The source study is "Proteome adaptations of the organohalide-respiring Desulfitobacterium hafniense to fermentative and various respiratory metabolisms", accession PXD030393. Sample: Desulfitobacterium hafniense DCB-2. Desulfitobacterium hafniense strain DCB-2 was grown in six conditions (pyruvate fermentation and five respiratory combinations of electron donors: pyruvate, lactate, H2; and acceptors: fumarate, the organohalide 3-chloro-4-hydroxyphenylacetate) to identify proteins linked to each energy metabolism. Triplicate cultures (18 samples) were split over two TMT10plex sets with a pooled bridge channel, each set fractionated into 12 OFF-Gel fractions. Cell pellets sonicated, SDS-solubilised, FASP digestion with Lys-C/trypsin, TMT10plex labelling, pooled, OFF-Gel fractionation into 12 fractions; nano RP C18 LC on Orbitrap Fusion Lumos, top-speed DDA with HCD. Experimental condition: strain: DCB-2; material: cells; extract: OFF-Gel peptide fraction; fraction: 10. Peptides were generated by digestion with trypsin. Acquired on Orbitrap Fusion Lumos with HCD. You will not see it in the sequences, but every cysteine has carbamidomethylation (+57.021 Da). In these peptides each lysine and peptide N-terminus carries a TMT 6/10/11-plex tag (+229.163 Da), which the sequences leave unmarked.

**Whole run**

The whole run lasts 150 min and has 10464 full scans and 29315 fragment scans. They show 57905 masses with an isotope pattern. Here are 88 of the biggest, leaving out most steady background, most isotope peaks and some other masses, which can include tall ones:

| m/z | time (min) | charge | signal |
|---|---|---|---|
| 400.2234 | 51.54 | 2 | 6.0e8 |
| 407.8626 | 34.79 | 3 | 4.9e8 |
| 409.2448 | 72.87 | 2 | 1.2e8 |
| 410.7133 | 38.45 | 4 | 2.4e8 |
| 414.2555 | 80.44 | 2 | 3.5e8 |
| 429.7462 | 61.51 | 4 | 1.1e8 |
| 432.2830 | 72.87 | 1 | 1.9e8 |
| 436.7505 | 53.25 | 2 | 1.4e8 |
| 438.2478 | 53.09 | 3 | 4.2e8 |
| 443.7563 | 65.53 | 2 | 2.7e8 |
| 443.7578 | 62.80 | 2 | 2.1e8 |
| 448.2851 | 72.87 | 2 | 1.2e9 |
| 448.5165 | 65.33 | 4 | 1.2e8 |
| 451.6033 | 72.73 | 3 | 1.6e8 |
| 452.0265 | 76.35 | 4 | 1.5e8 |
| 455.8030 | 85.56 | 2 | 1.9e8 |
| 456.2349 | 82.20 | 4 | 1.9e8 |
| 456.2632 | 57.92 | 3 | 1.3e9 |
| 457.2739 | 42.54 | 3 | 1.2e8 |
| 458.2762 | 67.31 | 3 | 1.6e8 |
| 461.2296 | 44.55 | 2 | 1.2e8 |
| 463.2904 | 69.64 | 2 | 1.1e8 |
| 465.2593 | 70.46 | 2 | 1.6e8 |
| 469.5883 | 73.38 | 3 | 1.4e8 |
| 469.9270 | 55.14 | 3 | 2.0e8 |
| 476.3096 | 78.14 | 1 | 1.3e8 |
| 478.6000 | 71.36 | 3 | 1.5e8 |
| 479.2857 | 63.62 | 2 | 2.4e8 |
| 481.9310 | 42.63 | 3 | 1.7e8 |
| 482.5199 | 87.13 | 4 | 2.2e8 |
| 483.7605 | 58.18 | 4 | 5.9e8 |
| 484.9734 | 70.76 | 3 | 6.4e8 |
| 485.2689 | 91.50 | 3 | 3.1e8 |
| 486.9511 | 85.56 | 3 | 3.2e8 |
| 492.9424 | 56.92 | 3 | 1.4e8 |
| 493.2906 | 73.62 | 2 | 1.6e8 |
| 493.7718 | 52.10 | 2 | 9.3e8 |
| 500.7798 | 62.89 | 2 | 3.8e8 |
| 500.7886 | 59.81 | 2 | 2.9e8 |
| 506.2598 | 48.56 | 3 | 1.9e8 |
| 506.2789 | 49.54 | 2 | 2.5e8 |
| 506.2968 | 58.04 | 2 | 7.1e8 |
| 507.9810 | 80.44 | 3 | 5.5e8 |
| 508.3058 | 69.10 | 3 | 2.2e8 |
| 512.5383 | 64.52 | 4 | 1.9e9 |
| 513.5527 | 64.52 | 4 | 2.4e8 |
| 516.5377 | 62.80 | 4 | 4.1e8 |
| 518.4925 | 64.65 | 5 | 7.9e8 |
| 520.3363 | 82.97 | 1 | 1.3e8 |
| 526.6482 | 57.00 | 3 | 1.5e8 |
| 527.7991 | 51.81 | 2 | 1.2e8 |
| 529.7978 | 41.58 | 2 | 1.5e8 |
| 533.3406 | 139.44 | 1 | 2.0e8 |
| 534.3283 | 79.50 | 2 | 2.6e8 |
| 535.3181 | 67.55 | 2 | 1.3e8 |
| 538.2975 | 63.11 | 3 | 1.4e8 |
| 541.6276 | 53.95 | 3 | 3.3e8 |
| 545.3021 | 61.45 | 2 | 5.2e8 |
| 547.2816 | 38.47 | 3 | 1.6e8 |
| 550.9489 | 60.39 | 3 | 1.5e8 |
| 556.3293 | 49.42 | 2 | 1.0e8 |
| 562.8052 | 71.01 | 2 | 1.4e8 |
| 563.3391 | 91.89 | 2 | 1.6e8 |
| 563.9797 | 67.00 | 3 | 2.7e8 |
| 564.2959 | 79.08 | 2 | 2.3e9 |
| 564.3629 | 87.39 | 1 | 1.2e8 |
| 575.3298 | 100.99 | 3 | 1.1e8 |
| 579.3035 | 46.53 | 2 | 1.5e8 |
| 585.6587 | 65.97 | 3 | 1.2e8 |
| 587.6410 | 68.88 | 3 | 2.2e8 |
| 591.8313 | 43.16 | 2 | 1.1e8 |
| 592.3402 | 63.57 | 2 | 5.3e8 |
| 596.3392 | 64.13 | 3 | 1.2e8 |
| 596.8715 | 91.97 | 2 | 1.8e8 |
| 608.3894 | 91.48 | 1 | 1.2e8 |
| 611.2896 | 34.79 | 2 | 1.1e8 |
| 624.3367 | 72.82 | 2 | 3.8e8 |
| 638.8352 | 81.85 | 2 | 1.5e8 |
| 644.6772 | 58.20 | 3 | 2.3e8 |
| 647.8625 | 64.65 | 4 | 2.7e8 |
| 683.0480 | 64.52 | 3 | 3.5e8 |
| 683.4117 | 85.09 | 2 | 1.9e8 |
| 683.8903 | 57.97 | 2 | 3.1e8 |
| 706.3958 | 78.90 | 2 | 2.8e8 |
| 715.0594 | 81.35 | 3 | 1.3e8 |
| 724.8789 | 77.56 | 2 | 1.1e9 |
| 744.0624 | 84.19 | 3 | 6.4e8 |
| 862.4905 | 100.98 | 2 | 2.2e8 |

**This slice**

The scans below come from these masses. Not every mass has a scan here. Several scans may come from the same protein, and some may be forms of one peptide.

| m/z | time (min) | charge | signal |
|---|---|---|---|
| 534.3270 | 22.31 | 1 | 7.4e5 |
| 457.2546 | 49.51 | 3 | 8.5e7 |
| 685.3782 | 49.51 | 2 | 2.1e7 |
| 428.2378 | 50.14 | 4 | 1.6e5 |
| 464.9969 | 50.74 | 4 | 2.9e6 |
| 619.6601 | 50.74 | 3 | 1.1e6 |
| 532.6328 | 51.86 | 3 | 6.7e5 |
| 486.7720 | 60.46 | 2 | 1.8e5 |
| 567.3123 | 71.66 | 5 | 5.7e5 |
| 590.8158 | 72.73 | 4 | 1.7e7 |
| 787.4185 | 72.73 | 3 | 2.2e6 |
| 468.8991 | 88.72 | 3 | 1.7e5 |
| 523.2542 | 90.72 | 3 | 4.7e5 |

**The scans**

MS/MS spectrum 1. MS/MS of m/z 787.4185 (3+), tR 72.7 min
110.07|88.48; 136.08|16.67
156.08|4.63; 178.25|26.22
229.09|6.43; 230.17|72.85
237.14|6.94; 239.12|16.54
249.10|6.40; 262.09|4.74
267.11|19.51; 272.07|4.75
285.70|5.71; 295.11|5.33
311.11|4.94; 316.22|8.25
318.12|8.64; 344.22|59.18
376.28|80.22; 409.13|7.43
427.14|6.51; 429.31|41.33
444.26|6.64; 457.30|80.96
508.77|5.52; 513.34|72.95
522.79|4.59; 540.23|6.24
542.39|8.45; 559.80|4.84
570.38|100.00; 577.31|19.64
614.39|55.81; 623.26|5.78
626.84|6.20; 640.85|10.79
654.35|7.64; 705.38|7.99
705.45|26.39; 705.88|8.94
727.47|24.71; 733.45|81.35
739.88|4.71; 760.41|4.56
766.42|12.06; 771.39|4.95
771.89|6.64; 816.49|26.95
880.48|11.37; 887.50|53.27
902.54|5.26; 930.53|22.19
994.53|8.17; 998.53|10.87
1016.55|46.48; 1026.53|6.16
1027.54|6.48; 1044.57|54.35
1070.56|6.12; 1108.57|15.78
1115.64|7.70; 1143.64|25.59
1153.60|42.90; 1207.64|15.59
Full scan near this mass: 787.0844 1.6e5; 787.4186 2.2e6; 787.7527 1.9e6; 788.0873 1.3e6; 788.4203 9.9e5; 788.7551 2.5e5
Labelled peaks: y1 at 376.28, y2 at 513.34, y3 at 614.39, y4 at 727.47, y5 at 887.50, y5++ at 444.26, y6 at 1016.55, y6++ at 508.77, y7 at 1153.60, y7++ at 577.31, y8++ at 626.84, b1 at 344.22, b2 at 457.30, b3 at 570.38, b4 at 733.45, b5 at 880.48, b6 at 994.53, b7 at 1108.57, b8 at 1207.64, y6-H2O at 998.53, b5-CH4SO at 816.49, b6-CH4SO at 930.53, b7-CH4SO at 1044.57, b8-CH4SO at 1143.64, a1 at 316.22, a2 at 429.31, a3 at 542.39, a4 at 705.45, internal NN at 229.09, internal VH at 237.14, internal TH at 239.12, internal HE-H2O at 249.10, internal M[Oxidation]N at 262.09, internal HE at 267.11, internal YM[Oxidation] at 311.11, internal HEC-H2O at 409.13, internal HEC at 427.14, internal HECL at 540.23, imm(H) at 110.07, imm(Y) at 136.08, whole tag at 230.17
Possible sequences:
  NILYM[Oxidation]NNVHECLTHK | 0.99
From: Glycosyl transferase family 2 (Dhaf_4188, B8FTV3)

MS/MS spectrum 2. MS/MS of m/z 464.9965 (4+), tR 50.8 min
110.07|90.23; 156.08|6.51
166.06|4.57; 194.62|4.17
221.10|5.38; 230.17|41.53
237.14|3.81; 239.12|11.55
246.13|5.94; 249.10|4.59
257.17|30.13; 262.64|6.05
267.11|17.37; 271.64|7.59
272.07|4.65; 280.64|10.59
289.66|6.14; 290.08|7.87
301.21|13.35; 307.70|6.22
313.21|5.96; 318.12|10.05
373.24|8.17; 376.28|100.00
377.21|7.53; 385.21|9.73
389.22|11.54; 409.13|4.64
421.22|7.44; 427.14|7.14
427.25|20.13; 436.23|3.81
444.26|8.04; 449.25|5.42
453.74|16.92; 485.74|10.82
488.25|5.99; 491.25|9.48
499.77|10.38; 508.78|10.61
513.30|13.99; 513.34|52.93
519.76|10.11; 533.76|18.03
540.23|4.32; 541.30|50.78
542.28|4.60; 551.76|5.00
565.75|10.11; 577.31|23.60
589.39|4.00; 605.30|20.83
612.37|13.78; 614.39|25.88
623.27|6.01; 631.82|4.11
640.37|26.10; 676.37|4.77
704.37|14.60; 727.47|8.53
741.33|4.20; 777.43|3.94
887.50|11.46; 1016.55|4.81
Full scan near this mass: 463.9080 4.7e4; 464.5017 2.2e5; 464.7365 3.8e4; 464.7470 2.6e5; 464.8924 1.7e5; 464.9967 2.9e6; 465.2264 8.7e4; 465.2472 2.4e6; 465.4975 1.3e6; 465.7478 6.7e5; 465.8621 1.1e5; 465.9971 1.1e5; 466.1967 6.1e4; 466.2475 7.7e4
Relative to scan 1, this peptide measures about 503.28 Da lighter. The peaks in common include that scan's y2, y3, y4, y5, y5++, y6, y6++ and y7++. Moved by the same mass: scan 1's b5 to 377.21 (b1 here), b6 to 491.25 (b2 here), b7 to 605.30 (b3 here), b8 to 704.37 (b4 here).
Labelled peaks: y1 at 376.28, y2 at 513.34, y2++ at 257.17, y3 at 614.39, y3++ at 307.70, y4 at 727.47, y5 at 887.50, y5++ at 444.26, y6 at 1016.55, y6++ at 508.78, y7++ at 577.31, y7+++ at 385.21, b1 at 377.21, b2 at 491.25, b3 at 605.30, b4 at 704.37, b5++ at 421.22, b6++ at 485.74, b7++ at 565.75, y6-H2O++ at 499.77, b2-CH4SO at 427.25, b3-CH4SO at 541.30, b4-CH4SO at 640.37, b5-CH4SO at 777.43, a4 at 676.37, internal TH-H2O at 221.10, internal VH at 237.14, internal TH at 239.12, internal HE-H2O at 249.10, internal HE at 267.11, internal EC-H2O at 272.07, internal EC at 290.08, internal HEC-H2O at 409.13, internal HEC at 427.14, internal HECL at 540.23, imm(H) at 110.07, whole tag at 230.17
Possible sequences:
  M[Oxidation]NNVHECLTHK | 0.99
From: Glycosyl transferase family 2 (Dhaf_4188, B8FTV3)

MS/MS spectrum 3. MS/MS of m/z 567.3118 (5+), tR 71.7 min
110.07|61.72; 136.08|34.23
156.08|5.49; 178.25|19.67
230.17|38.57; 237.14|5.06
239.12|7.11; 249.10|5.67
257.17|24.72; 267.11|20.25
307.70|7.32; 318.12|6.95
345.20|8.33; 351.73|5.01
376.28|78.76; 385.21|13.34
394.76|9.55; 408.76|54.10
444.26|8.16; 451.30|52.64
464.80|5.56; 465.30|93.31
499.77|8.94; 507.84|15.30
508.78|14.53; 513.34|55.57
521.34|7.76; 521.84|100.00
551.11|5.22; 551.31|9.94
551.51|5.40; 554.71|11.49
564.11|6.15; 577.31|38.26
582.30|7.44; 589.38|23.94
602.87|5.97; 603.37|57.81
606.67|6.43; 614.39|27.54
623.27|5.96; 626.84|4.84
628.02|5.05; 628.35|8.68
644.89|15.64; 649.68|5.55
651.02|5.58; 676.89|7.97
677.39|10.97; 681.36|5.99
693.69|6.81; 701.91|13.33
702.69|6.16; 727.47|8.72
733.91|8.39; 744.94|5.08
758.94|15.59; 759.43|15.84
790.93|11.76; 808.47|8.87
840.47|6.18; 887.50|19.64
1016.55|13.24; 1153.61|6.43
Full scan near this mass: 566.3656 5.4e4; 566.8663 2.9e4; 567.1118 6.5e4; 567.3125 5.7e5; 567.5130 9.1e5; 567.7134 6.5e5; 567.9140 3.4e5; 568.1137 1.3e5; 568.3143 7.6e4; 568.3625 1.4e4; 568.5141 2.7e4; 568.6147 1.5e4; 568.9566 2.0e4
Compared with scan 1, the neutral mass is about 472.29 Da heavier. The peaks in common include that scan's y4, y5, y5++, y6, y6++, y7, y7++ and y8++.
Labelled peaks: y1 at 376.28, y2 at 513.34, y2++ at 257.17, y3 at 614.39, y3++ at 307.70, y4 at 727.47, y5 at 887.50, y5++ at 444.26, y6 at 1016.55, y6++ at 508.78, y7 at 1153.61, y7++ at 577.31, y7+++ at 385.21, y8++ at 626.84, b1 at 345.20, b2++ at 351.73, b3++ at 408.76, b4++ at 465.30, b5++ at 521.84, b6++ at 603.37, b7++ at 676.89, b8++ at 733.91, b9++ at 790.93, b10++ at 840.47, b13+++ at 702.69, y6-H2O++ at 499.77, internal VH at 237.14, internal TH at 239.12, internal HE-H2O at 249.10, internal HE at 267.11, imm(H) at 110.07, imm(Y) at 136.08, whole tag at 230.17, b7++ isotope at 677.39
Possible sequences:
  DKNILYM[Oxidation]NNVHECLTHK | 0.99
From: Glycosyl transferase family 2 (Dhaf_4188, B8FTV3)

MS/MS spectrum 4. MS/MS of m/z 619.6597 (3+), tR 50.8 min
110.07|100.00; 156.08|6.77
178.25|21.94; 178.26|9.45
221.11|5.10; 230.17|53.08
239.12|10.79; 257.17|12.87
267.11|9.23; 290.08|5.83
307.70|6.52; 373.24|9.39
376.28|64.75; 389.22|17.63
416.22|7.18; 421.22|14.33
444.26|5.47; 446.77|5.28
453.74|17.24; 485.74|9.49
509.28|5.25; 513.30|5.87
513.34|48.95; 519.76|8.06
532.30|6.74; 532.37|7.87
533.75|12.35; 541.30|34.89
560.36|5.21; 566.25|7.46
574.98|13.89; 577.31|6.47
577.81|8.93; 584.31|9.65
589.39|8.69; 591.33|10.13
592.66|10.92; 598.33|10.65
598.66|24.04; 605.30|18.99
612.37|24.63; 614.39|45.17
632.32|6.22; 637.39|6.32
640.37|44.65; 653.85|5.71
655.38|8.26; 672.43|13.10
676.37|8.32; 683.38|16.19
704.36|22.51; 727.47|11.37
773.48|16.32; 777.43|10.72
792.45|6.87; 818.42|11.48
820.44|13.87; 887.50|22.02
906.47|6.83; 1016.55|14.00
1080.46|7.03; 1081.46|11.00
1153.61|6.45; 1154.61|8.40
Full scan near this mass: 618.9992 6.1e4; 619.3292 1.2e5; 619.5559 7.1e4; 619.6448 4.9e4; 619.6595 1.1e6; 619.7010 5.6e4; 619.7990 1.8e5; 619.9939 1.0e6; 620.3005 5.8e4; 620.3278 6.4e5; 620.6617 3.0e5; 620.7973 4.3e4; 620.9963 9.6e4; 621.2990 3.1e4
The same neutral mass as scan 2, in a different charge state and at about the same time. Shared peaks include scan 2's y2++, y3, y3++, y4, y5, y5++, y6 and y7++.
Labelled peaks: y1 at 376.28, y2 at 513.34, y2++ at 257.17, y3 at 614.39, y3++ at 307.70, y4 at 727.47, y5 at 887.50, y5++ at 444.26, y6 at 1016.55, y7 at 1153.61, y7++ at 577.31, b3 at 605.30, b4 at 704.36, b5++ at 421.22, b6++ at 485.74, b3-CH4SO at 541.30, b4-CH4SO at 640.37, b5-CH4SO at 777.43, b6-CH4SO at 906.47, a4 at 676.37, prec-CH4SO+++ at 598.33, internal TH-H2O at 221.11, internal TH at 239.12, internal HE at 267.11, internal EC at 290.08, imm(H) at 110.07, whole tag at 230.17, y7++ isotope at 577.81, y7 isotope at 1154.61
Possible sequences:
  M[Oxidation]NNVHECLTHK | 0.99
From: Glycosyl transferase family 2 (Dhaf_4188, B8FTV3)

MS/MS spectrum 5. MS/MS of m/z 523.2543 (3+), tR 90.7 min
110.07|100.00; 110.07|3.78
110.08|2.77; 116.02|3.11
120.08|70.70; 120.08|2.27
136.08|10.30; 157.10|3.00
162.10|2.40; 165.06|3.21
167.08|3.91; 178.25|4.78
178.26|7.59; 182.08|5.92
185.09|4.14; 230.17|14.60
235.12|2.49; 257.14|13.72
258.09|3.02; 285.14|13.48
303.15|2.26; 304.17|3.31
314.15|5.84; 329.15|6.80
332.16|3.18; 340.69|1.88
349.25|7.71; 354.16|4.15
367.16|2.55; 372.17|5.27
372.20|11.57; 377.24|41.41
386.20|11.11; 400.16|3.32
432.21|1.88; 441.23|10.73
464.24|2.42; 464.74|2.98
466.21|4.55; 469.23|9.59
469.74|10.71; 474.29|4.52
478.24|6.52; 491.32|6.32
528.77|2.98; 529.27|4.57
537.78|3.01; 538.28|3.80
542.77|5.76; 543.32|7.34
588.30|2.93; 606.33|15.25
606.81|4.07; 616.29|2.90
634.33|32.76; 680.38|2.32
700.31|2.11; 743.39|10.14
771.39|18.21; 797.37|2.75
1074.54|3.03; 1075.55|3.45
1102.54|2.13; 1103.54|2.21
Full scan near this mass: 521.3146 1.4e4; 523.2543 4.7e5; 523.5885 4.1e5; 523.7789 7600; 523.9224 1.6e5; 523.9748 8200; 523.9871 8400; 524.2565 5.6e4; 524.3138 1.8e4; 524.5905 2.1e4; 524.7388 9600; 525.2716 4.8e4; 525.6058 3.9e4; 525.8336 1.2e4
Labelled peaks: y1 at 182.08, y2 at 329.15, y3 at 466.21, y5 at 700.31, y6 at 797.37, b1 at 377.24, b2 at 474.29, b3 at 634.33, b4 at 771.39, b4++ at 386.20, b6++ at 478.24, b7 at 1102.54, b6-H2O++ at 469.23, b7-H2O++ at 542.77, a1 at 349.25, a3 at 606.33, a4 at 743.39, a7 at 1074.54, internal PS-CO at 157.10, internal PS-H2O at 167.08, internal PS at 185.09, internal HP at 235.12, internal FH-CO at 257.14, internal PC at 258.09, internal FH at 285.14, internal PSF-H2O at 314.15, internal PSF at 332.16, internal SFH-H2O at 354.16, internal SFH at 372.17, internal FHF at 432.21, internal PSFHF at 616.29, imm(H) at 110.07, imm(F) at 120.08, imm(Y) at 136.08, whole tag at 230.17, b6-H2O++ isotope at 469.74, a7 isotope at 1075.55, b7 isotope at 1103.54
Possible sequences:
  FPCHPSFHFY | 0.99
From: Glycosyl transferase family 2 (Dhaf_4188, B8FTV3)

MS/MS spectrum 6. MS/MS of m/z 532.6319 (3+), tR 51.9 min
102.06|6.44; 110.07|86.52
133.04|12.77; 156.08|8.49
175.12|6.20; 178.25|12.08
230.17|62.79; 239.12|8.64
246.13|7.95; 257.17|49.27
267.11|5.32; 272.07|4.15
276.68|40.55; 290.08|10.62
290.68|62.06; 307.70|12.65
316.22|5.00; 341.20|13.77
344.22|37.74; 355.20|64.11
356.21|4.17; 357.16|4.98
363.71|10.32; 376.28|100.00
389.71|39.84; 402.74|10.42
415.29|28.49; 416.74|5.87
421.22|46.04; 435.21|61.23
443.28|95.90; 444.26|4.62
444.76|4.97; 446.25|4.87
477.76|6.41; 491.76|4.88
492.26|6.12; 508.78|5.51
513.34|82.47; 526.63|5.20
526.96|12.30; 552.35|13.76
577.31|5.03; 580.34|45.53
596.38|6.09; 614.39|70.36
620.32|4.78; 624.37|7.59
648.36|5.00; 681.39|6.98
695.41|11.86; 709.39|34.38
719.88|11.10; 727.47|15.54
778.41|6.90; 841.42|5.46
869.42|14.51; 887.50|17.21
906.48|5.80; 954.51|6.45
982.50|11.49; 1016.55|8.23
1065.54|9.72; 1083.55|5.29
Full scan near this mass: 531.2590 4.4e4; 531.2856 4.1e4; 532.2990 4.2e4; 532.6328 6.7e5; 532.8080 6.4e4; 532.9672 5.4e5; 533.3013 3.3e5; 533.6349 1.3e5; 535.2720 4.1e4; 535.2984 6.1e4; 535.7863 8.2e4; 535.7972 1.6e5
Against scan 2, the neutral mass is about 261.08 Da lighter. Shared peaks include that scan's y3, y3++, y4, y5, y5++, y6, y6++ and y7++. Shifted by that mass, divided by the ion's charge: that scan's b3 to 344.22 (b1 here), b4 to 443.28 (b2 here), b5++ to 290.68 (b3++ here), b6++ to 355.20 (b4++ here), b7++ to 435.21 (b5++ here).
Labelled peaks: y1 at 376.28, y2 at 513.34, y2++ at 257.17, y3 at 614.39, y3++ at 307.70, y4 at 727.47, y5 at 887.50, y5++ at 444.26, y6 at 1016.55, y6++ at 508.78, y7++ at 577.31, b1 at 344.22, b2 at 443.28, b3 at 580.34, b3++ at 290.68, b4 at 709.39, b4++ at 355.20, b5 at 869.42, b5++ at 435.21, b6 at 982.50, b6++ at 491.76, b7 at 1083.55, y3-H2O at 596.38, b7-H2O at 1065.54, a1 at 316.22, a2 at 415.29, a3 at 552.35, a4 at 681.39, a5 at 841.42, a6 at 954.51, prec-H2O+++ at 526.63, internal TH at 239.12, internal HE at 267.11, internal EC-H2O at 272.07, internal EC at 290.08, imm(E) at 102.06, imm(H) at 110.07, imm(C(cam)) at 133.04, whole tag at 230.17, y5++ isotope at 444.76
Possible sequences:
  NVHECLTHK | 0.99
From: Glycosyl transferase family 2 (Dhaf_4188, B8FTV3)

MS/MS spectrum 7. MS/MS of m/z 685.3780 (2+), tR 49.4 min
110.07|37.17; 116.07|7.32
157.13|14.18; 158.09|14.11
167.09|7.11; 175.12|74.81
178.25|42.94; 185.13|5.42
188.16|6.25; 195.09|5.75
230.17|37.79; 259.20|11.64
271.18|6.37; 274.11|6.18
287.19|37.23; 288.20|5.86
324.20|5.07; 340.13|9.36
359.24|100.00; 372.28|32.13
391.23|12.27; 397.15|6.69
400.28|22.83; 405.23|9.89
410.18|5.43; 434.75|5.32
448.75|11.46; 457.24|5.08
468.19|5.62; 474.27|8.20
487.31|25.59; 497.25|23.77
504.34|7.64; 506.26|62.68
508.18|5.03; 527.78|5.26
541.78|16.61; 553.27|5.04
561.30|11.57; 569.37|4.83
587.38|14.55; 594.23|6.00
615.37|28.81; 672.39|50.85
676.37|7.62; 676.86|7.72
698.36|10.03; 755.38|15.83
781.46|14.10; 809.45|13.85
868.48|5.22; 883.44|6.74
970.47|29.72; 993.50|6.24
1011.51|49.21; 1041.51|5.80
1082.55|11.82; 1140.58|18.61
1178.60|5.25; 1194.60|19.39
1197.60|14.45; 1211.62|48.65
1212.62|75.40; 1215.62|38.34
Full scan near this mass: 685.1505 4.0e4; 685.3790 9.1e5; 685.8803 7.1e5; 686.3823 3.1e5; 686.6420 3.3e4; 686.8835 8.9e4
Labelled peaks: y1 at 175.12, y2 at 288.20, y3 at 359.24, y4 at 474.27, y5 at 561.30, y6 at 698.36, y7 at 755.38, y8 at 883.44, y9 at 970.47, b1 at 287.19, b2 at 400.28, b3 at 487.31, b4 at 615.37, b5 at 672.39, b6 at 809.45, b6++ at 405.23, b7++ at 448.75, b8 at 1011.51, b8++ at 506.26, b9 at 1082.55, b9++ at 541.78, y1-NH3 at 158.09, y2-NH3 at 271.18, y4-NH3 at 457.24, b8-H2O at 993.50, b8-H2O++ at 497.25, b10-NH3 at 1178.60, a1 at 259.20, a2 at 372.28, a4 at 587.38, a6 at 781.46, prec-H2O++ at 676.37, prec-NH3++ at 676.86, internal AL-CO at 157.13, internal GH-CO at 167.09, internal AL at 185.13, internal GH at 195.09, internal SDA at 274.11, internal HSD at 340.13, internal GHSD at 397.15, internal SQGH at 410.18, imm(H) at 110.07, whole tag at 230.17
Possible sequences:
  GISQGHSDALR | 0.99
From: Meso-diaminopimelate D-dehydrogenase (Dhaf_0187, B8FZH2)

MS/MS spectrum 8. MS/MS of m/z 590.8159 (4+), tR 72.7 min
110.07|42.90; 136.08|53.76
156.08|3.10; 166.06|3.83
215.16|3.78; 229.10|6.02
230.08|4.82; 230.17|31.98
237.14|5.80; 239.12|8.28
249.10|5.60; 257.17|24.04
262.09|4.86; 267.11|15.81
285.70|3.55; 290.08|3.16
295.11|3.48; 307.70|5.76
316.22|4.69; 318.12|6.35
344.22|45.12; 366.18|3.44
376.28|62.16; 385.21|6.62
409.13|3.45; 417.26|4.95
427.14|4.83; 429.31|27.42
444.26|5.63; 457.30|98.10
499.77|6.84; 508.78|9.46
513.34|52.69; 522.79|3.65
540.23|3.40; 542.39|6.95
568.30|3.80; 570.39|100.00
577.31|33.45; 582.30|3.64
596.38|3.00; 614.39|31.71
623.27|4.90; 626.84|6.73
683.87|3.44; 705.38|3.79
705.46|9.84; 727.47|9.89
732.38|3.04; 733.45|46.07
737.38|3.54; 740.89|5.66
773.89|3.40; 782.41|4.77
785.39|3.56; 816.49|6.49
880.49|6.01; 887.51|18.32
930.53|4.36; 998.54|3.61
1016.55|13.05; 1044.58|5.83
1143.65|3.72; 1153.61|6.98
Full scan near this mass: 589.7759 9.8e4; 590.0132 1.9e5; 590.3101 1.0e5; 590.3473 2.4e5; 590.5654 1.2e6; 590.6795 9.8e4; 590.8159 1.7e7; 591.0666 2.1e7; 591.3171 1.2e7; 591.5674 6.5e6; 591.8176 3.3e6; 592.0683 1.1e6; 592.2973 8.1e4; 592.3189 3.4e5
The same neutral mass as scan 1, at another charge and at about the same time. Shared peaks include that scan's y4, y5, y5++, y6, y6++, y7, y7++ and y8++.
Labelled peaks: y1 at 376.28, y2 at 513.34, y2++ at 257.17, y3 at 614.39, y3++ at 307.70, y4 at 727.47, y5 at 887.51, y5++ at 444.26, y6 at 1016.55, y6++ at 508.78, y7 at 1153.61, y7++ at 577.31, y7+++ at 385.21, y8++ at 626.84, y9++ at 683.87, y10++ at 740.89, b1 at 344.22, b2 at 457.30, b3 at 570.39, b4 at 733.45, b5 at 880.49, b10++ at 737.38, y3-H2O at 596.38, y6-H2O at 998.54, y6-H2O++ at 499.77, y7-H2O++ at 568.30, y10-NH3++ at 732.38, b5-CH4SO at 816.49, b6-CH4SO at 930.53, b7-CH4SO at 1044.58, b8-CH4SO at 1143.65, a1 at 316.22, a2 at 429.31, a3 at 542.39, a4 at 705.46, internal NN at 229.10, internal VH at 237.14, internal TH at 239.12, internal HE-H2O at 249.10, internal M[Oxidation]N at 262.09, internal HE at 267.11, internal EC at 290.08, internal VHE at 366.18, internal HEC-H2O at 409.13, internal HEC at 427.14, internal HECL at 540.23, imm(H) at 110.07, imm(Y) at 136.08, whole tag at 230.17
Possible sequences:
  NILYM[Oxidation]NNVHECLTHK | 0.99
From: Glycosyl transferase family 2 (Dhaf_4188, B8FTV3)

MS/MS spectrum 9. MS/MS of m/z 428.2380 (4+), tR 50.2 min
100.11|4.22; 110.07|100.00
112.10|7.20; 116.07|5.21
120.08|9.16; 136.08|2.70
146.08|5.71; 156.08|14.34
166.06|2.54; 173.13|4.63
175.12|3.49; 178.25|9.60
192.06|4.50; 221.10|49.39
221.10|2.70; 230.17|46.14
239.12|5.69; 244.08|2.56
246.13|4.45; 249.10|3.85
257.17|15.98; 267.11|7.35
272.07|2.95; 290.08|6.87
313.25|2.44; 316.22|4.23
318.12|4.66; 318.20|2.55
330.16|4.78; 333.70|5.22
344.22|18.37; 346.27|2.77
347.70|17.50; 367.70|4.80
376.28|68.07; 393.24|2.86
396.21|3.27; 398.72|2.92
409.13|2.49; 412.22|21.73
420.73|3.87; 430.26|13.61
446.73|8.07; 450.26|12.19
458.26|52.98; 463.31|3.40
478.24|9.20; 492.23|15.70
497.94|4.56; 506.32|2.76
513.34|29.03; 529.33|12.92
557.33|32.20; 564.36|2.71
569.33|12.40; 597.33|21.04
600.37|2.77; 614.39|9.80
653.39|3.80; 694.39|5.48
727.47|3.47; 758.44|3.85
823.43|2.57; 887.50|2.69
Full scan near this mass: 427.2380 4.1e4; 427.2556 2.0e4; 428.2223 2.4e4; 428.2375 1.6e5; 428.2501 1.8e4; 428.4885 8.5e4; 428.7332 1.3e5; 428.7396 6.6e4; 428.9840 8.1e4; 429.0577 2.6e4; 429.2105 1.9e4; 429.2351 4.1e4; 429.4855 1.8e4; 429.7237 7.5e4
Compared with scan 6, the neutral mass is about 114.05 Da heavier. Shared peaks include that scan's b1, y1, y2, y2++, y3, y4 and y5. Shifted by that mass, divided by the ion's charge: that scan's b2 to 557.33 (b3 here), b3 to 694.39 (b4 here), b3++ to 347.70 (b4++ here), b4 to 823.43 (b5 here), b4++ to 412.22 (b5++ here).
Labelled peaks: y1 at 376.28, y2 at 513.34, y2++ at 257.17, y3 at 614.39, y4 at 727.47, y5 at 887.50, b1 at 344.22, b2 at 458.26, b3 at 557.33, b4 at 694.39, b4++ at 347.70, b5 at 823.43, b5++ at 412.22, b6++ at 492.23, a1 at 316.22, a2 at 430.26, a3 at 529.33, internal TH-H2O at 221.10, internal TH at 239.12, internal HE-H2O at 249.10, internal HE at 267.11, internal EC-H2O at 272.07, internal EC at 290.08, imm(H) at 110.07, whole tag at 230.17
Possible sequences:
  NNVHECLTHK | 0.99
From: Glycosyl transferase family 2 (Dhaf_4188, B8FTV3)

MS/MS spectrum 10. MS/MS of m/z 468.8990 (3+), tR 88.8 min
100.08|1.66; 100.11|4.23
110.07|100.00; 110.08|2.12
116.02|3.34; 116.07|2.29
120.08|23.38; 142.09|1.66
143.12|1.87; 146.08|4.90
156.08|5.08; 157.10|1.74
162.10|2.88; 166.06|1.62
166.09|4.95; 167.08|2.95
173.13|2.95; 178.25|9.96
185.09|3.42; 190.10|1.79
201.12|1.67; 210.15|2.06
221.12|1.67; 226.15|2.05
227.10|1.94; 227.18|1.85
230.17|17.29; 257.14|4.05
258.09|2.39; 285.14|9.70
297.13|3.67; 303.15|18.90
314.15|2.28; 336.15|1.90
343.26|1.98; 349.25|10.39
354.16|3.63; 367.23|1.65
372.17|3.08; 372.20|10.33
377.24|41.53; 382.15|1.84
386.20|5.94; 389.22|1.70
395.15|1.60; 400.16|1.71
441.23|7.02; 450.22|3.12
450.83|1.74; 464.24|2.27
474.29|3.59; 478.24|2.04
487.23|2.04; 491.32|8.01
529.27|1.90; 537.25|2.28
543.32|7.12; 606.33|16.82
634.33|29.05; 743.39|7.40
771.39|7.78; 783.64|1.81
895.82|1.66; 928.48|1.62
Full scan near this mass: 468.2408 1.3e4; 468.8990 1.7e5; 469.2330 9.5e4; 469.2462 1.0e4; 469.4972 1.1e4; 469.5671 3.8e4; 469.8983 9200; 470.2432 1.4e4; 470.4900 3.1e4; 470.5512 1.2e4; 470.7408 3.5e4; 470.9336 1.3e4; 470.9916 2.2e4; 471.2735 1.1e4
Relative to scan 5, the neutral mass is about 163.07 Da lighter. Recurring here: that scan's b1, b2, b3, b4, b4++ and b6++. Moved by the same mass: scan 5's y2 to 166.09 (y1 here), y3 to 303.15 (y2 here), y5 to 537.25 (y4 here).
Labelled peaks: y1 at 166.09, y2 at 303.15, y3 at 450.22, y4 at 537.25, b1 at 377.24, b2 at 474.29, b3 at 634.33, b4 at 771.39, b4++ at 386.20, b6++ at 478.24, y2-H2O at 285.14, a1 at 349.25, a3 at 606.33, a4 at 743.39, internal PS-CO at 157.10, internal PS-H2O at 167.08, internal PS at 185.09, internal PC at 258.09, internal SFH-H2O at 354.16, internal SFH at 372.17, internal PCH at 395.15, imm(H) at 110.07, imm(F) at 120.08, whole tag at 230.17
Possible sequences:
  FPCHPSFHF | 0.99
From: Glycosyl transferase family 2 (Dhaf_4188, B8FTV3)

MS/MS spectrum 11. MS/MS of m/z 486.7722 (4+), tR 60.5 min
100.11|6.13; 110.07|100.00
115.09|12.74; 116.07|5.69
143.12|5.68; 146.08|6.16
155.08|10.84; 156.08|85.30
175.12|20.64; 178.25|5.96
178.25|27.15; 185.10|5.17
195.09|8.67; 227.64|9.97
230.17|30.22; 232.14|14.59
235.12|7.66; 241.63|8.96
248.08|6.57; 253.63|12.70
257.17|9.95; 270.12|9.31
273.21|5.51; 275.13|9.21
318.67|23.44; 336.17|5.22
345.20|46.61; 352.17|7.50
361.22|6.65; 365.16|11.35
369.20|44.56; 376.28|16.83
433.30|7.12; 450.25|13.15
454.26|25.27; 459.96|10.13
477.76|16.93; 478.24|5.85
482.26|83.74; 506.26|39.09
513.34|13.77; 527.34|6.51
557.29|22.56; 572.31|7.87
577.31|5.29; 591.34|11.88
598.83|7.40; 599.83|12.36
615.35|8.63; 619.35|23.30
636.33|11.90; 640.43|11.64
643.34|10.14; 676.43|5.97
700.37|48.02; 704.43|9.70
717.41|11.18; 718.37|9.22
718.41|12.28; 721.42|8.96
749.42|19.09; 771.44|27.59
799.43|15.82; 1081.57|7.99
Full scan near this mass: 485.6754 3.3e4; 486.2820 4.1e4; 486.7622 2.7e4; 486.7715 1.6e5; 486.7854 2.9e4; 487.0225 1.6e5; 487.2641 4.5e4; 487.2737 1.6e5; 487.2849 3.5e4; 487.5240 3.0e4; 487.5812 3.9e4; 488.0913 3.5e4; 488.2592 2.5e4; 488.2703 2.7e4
Labelled peaks: y1 at 175.12, y2 at 232.14, y3 at 369.20, y3++ at 185.10, y4 at 506.26, y4++ at 253.63, y5 at 619.35, y6 at 718.41, b1 at 345.20, b2 at 482.26, b2++ at 241.63, b4 at 636.33, b4++ at 318.67, b5 at 749.42, b9++ at 557.29, y3-NH3 at 352.17, y10-NH3 at 1081.57, a2 at 454.26, a5 at 721.42, internal PG at 155.08, internal HG at 195.09, internal HP at 235.12, internal HH at 275.13, internal PH[Oxidation]GG at 365.16, internal PH[Oxidation]GGL at 478.24, internal PH[Oxidation]GGLV at 577.31, imm(H) at 110.07, whole tag at 230.17
Possible sequences:
  DHPGLPH[Oxidation]GGLVIHHGR | 0.50
  DHPGLP[Oxidation]HGGLVIHHGR | 0.25
Localization is not certain.
From: Meso-diaminopimelate D-dehydrogenase (Dhaf_0187, B8FZH2), if the peptide is right

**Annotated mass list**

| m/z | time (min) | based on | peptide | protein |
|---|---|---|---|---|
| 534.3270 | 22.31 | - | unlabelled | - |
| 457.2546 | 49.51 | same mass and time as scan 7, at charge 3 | GISQGHSDALR | Meso-diaminopimelate D-dehydrogenase (B8FZH2) |
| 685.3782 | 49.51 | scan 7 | GISQGHSDALR | Meso-diaminopimelate D-dehydrogenase (B8FZH2) |
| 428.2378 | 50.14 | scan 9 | NNVHECLTHK | Glycosyl transferase family 2 (B8FTV3) |
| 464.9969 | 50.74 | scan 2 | M[Oxidation]NNVHECLTHK | Glycosyl transferase family 2 (B8FTV3) |
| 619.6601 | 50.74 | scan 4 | M[Oxidation]NNVHECLTHK | Glycosyl transferase family 2 (B8FTV3) |
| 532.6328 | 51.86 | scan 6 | NVHECLTHK | Glycosyl transferase family 2 (B8FTV3) |
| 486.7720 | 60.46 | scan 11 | DHPGLPH[Oxidation]GGLVIHHGR (only a guess) | Meso-diaminopimelate D-dehydrogenase (B8FZH2), if the peptide is right |
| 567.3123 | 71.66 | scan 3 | DKNILYM[Oxidation]NNVHECLTHK | Glycosyl transferase family 2 (B8FTV3) |
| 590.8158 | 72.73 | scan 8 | NILYM[Oxidation]NNVHECLTHK | Glycosyl transferase family 2 (B8FTV3) |
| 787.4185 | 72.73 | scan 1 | NILYM[Oxidation]NNVHECLTHK | Glycosyl transferase family 2 (B8FTV3) |
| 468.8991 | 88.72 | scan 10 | FPCHPSFHF | Glycosyl transferase family 2 (B8FTV3) |
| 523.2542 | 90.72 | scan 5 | FPCHPSFHFY | Glycosyl transferase family 2 (B8FTV3) |

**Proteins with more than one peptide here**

- Scans 1, 2, 3, 4, 5, 6, 8, 9 and 10: 7 peptides of Glycosyl transferase family 2 (Dhaf_4188, B8FTV3). These scans cover residues 135-151 and 270-279 of its 644 residues.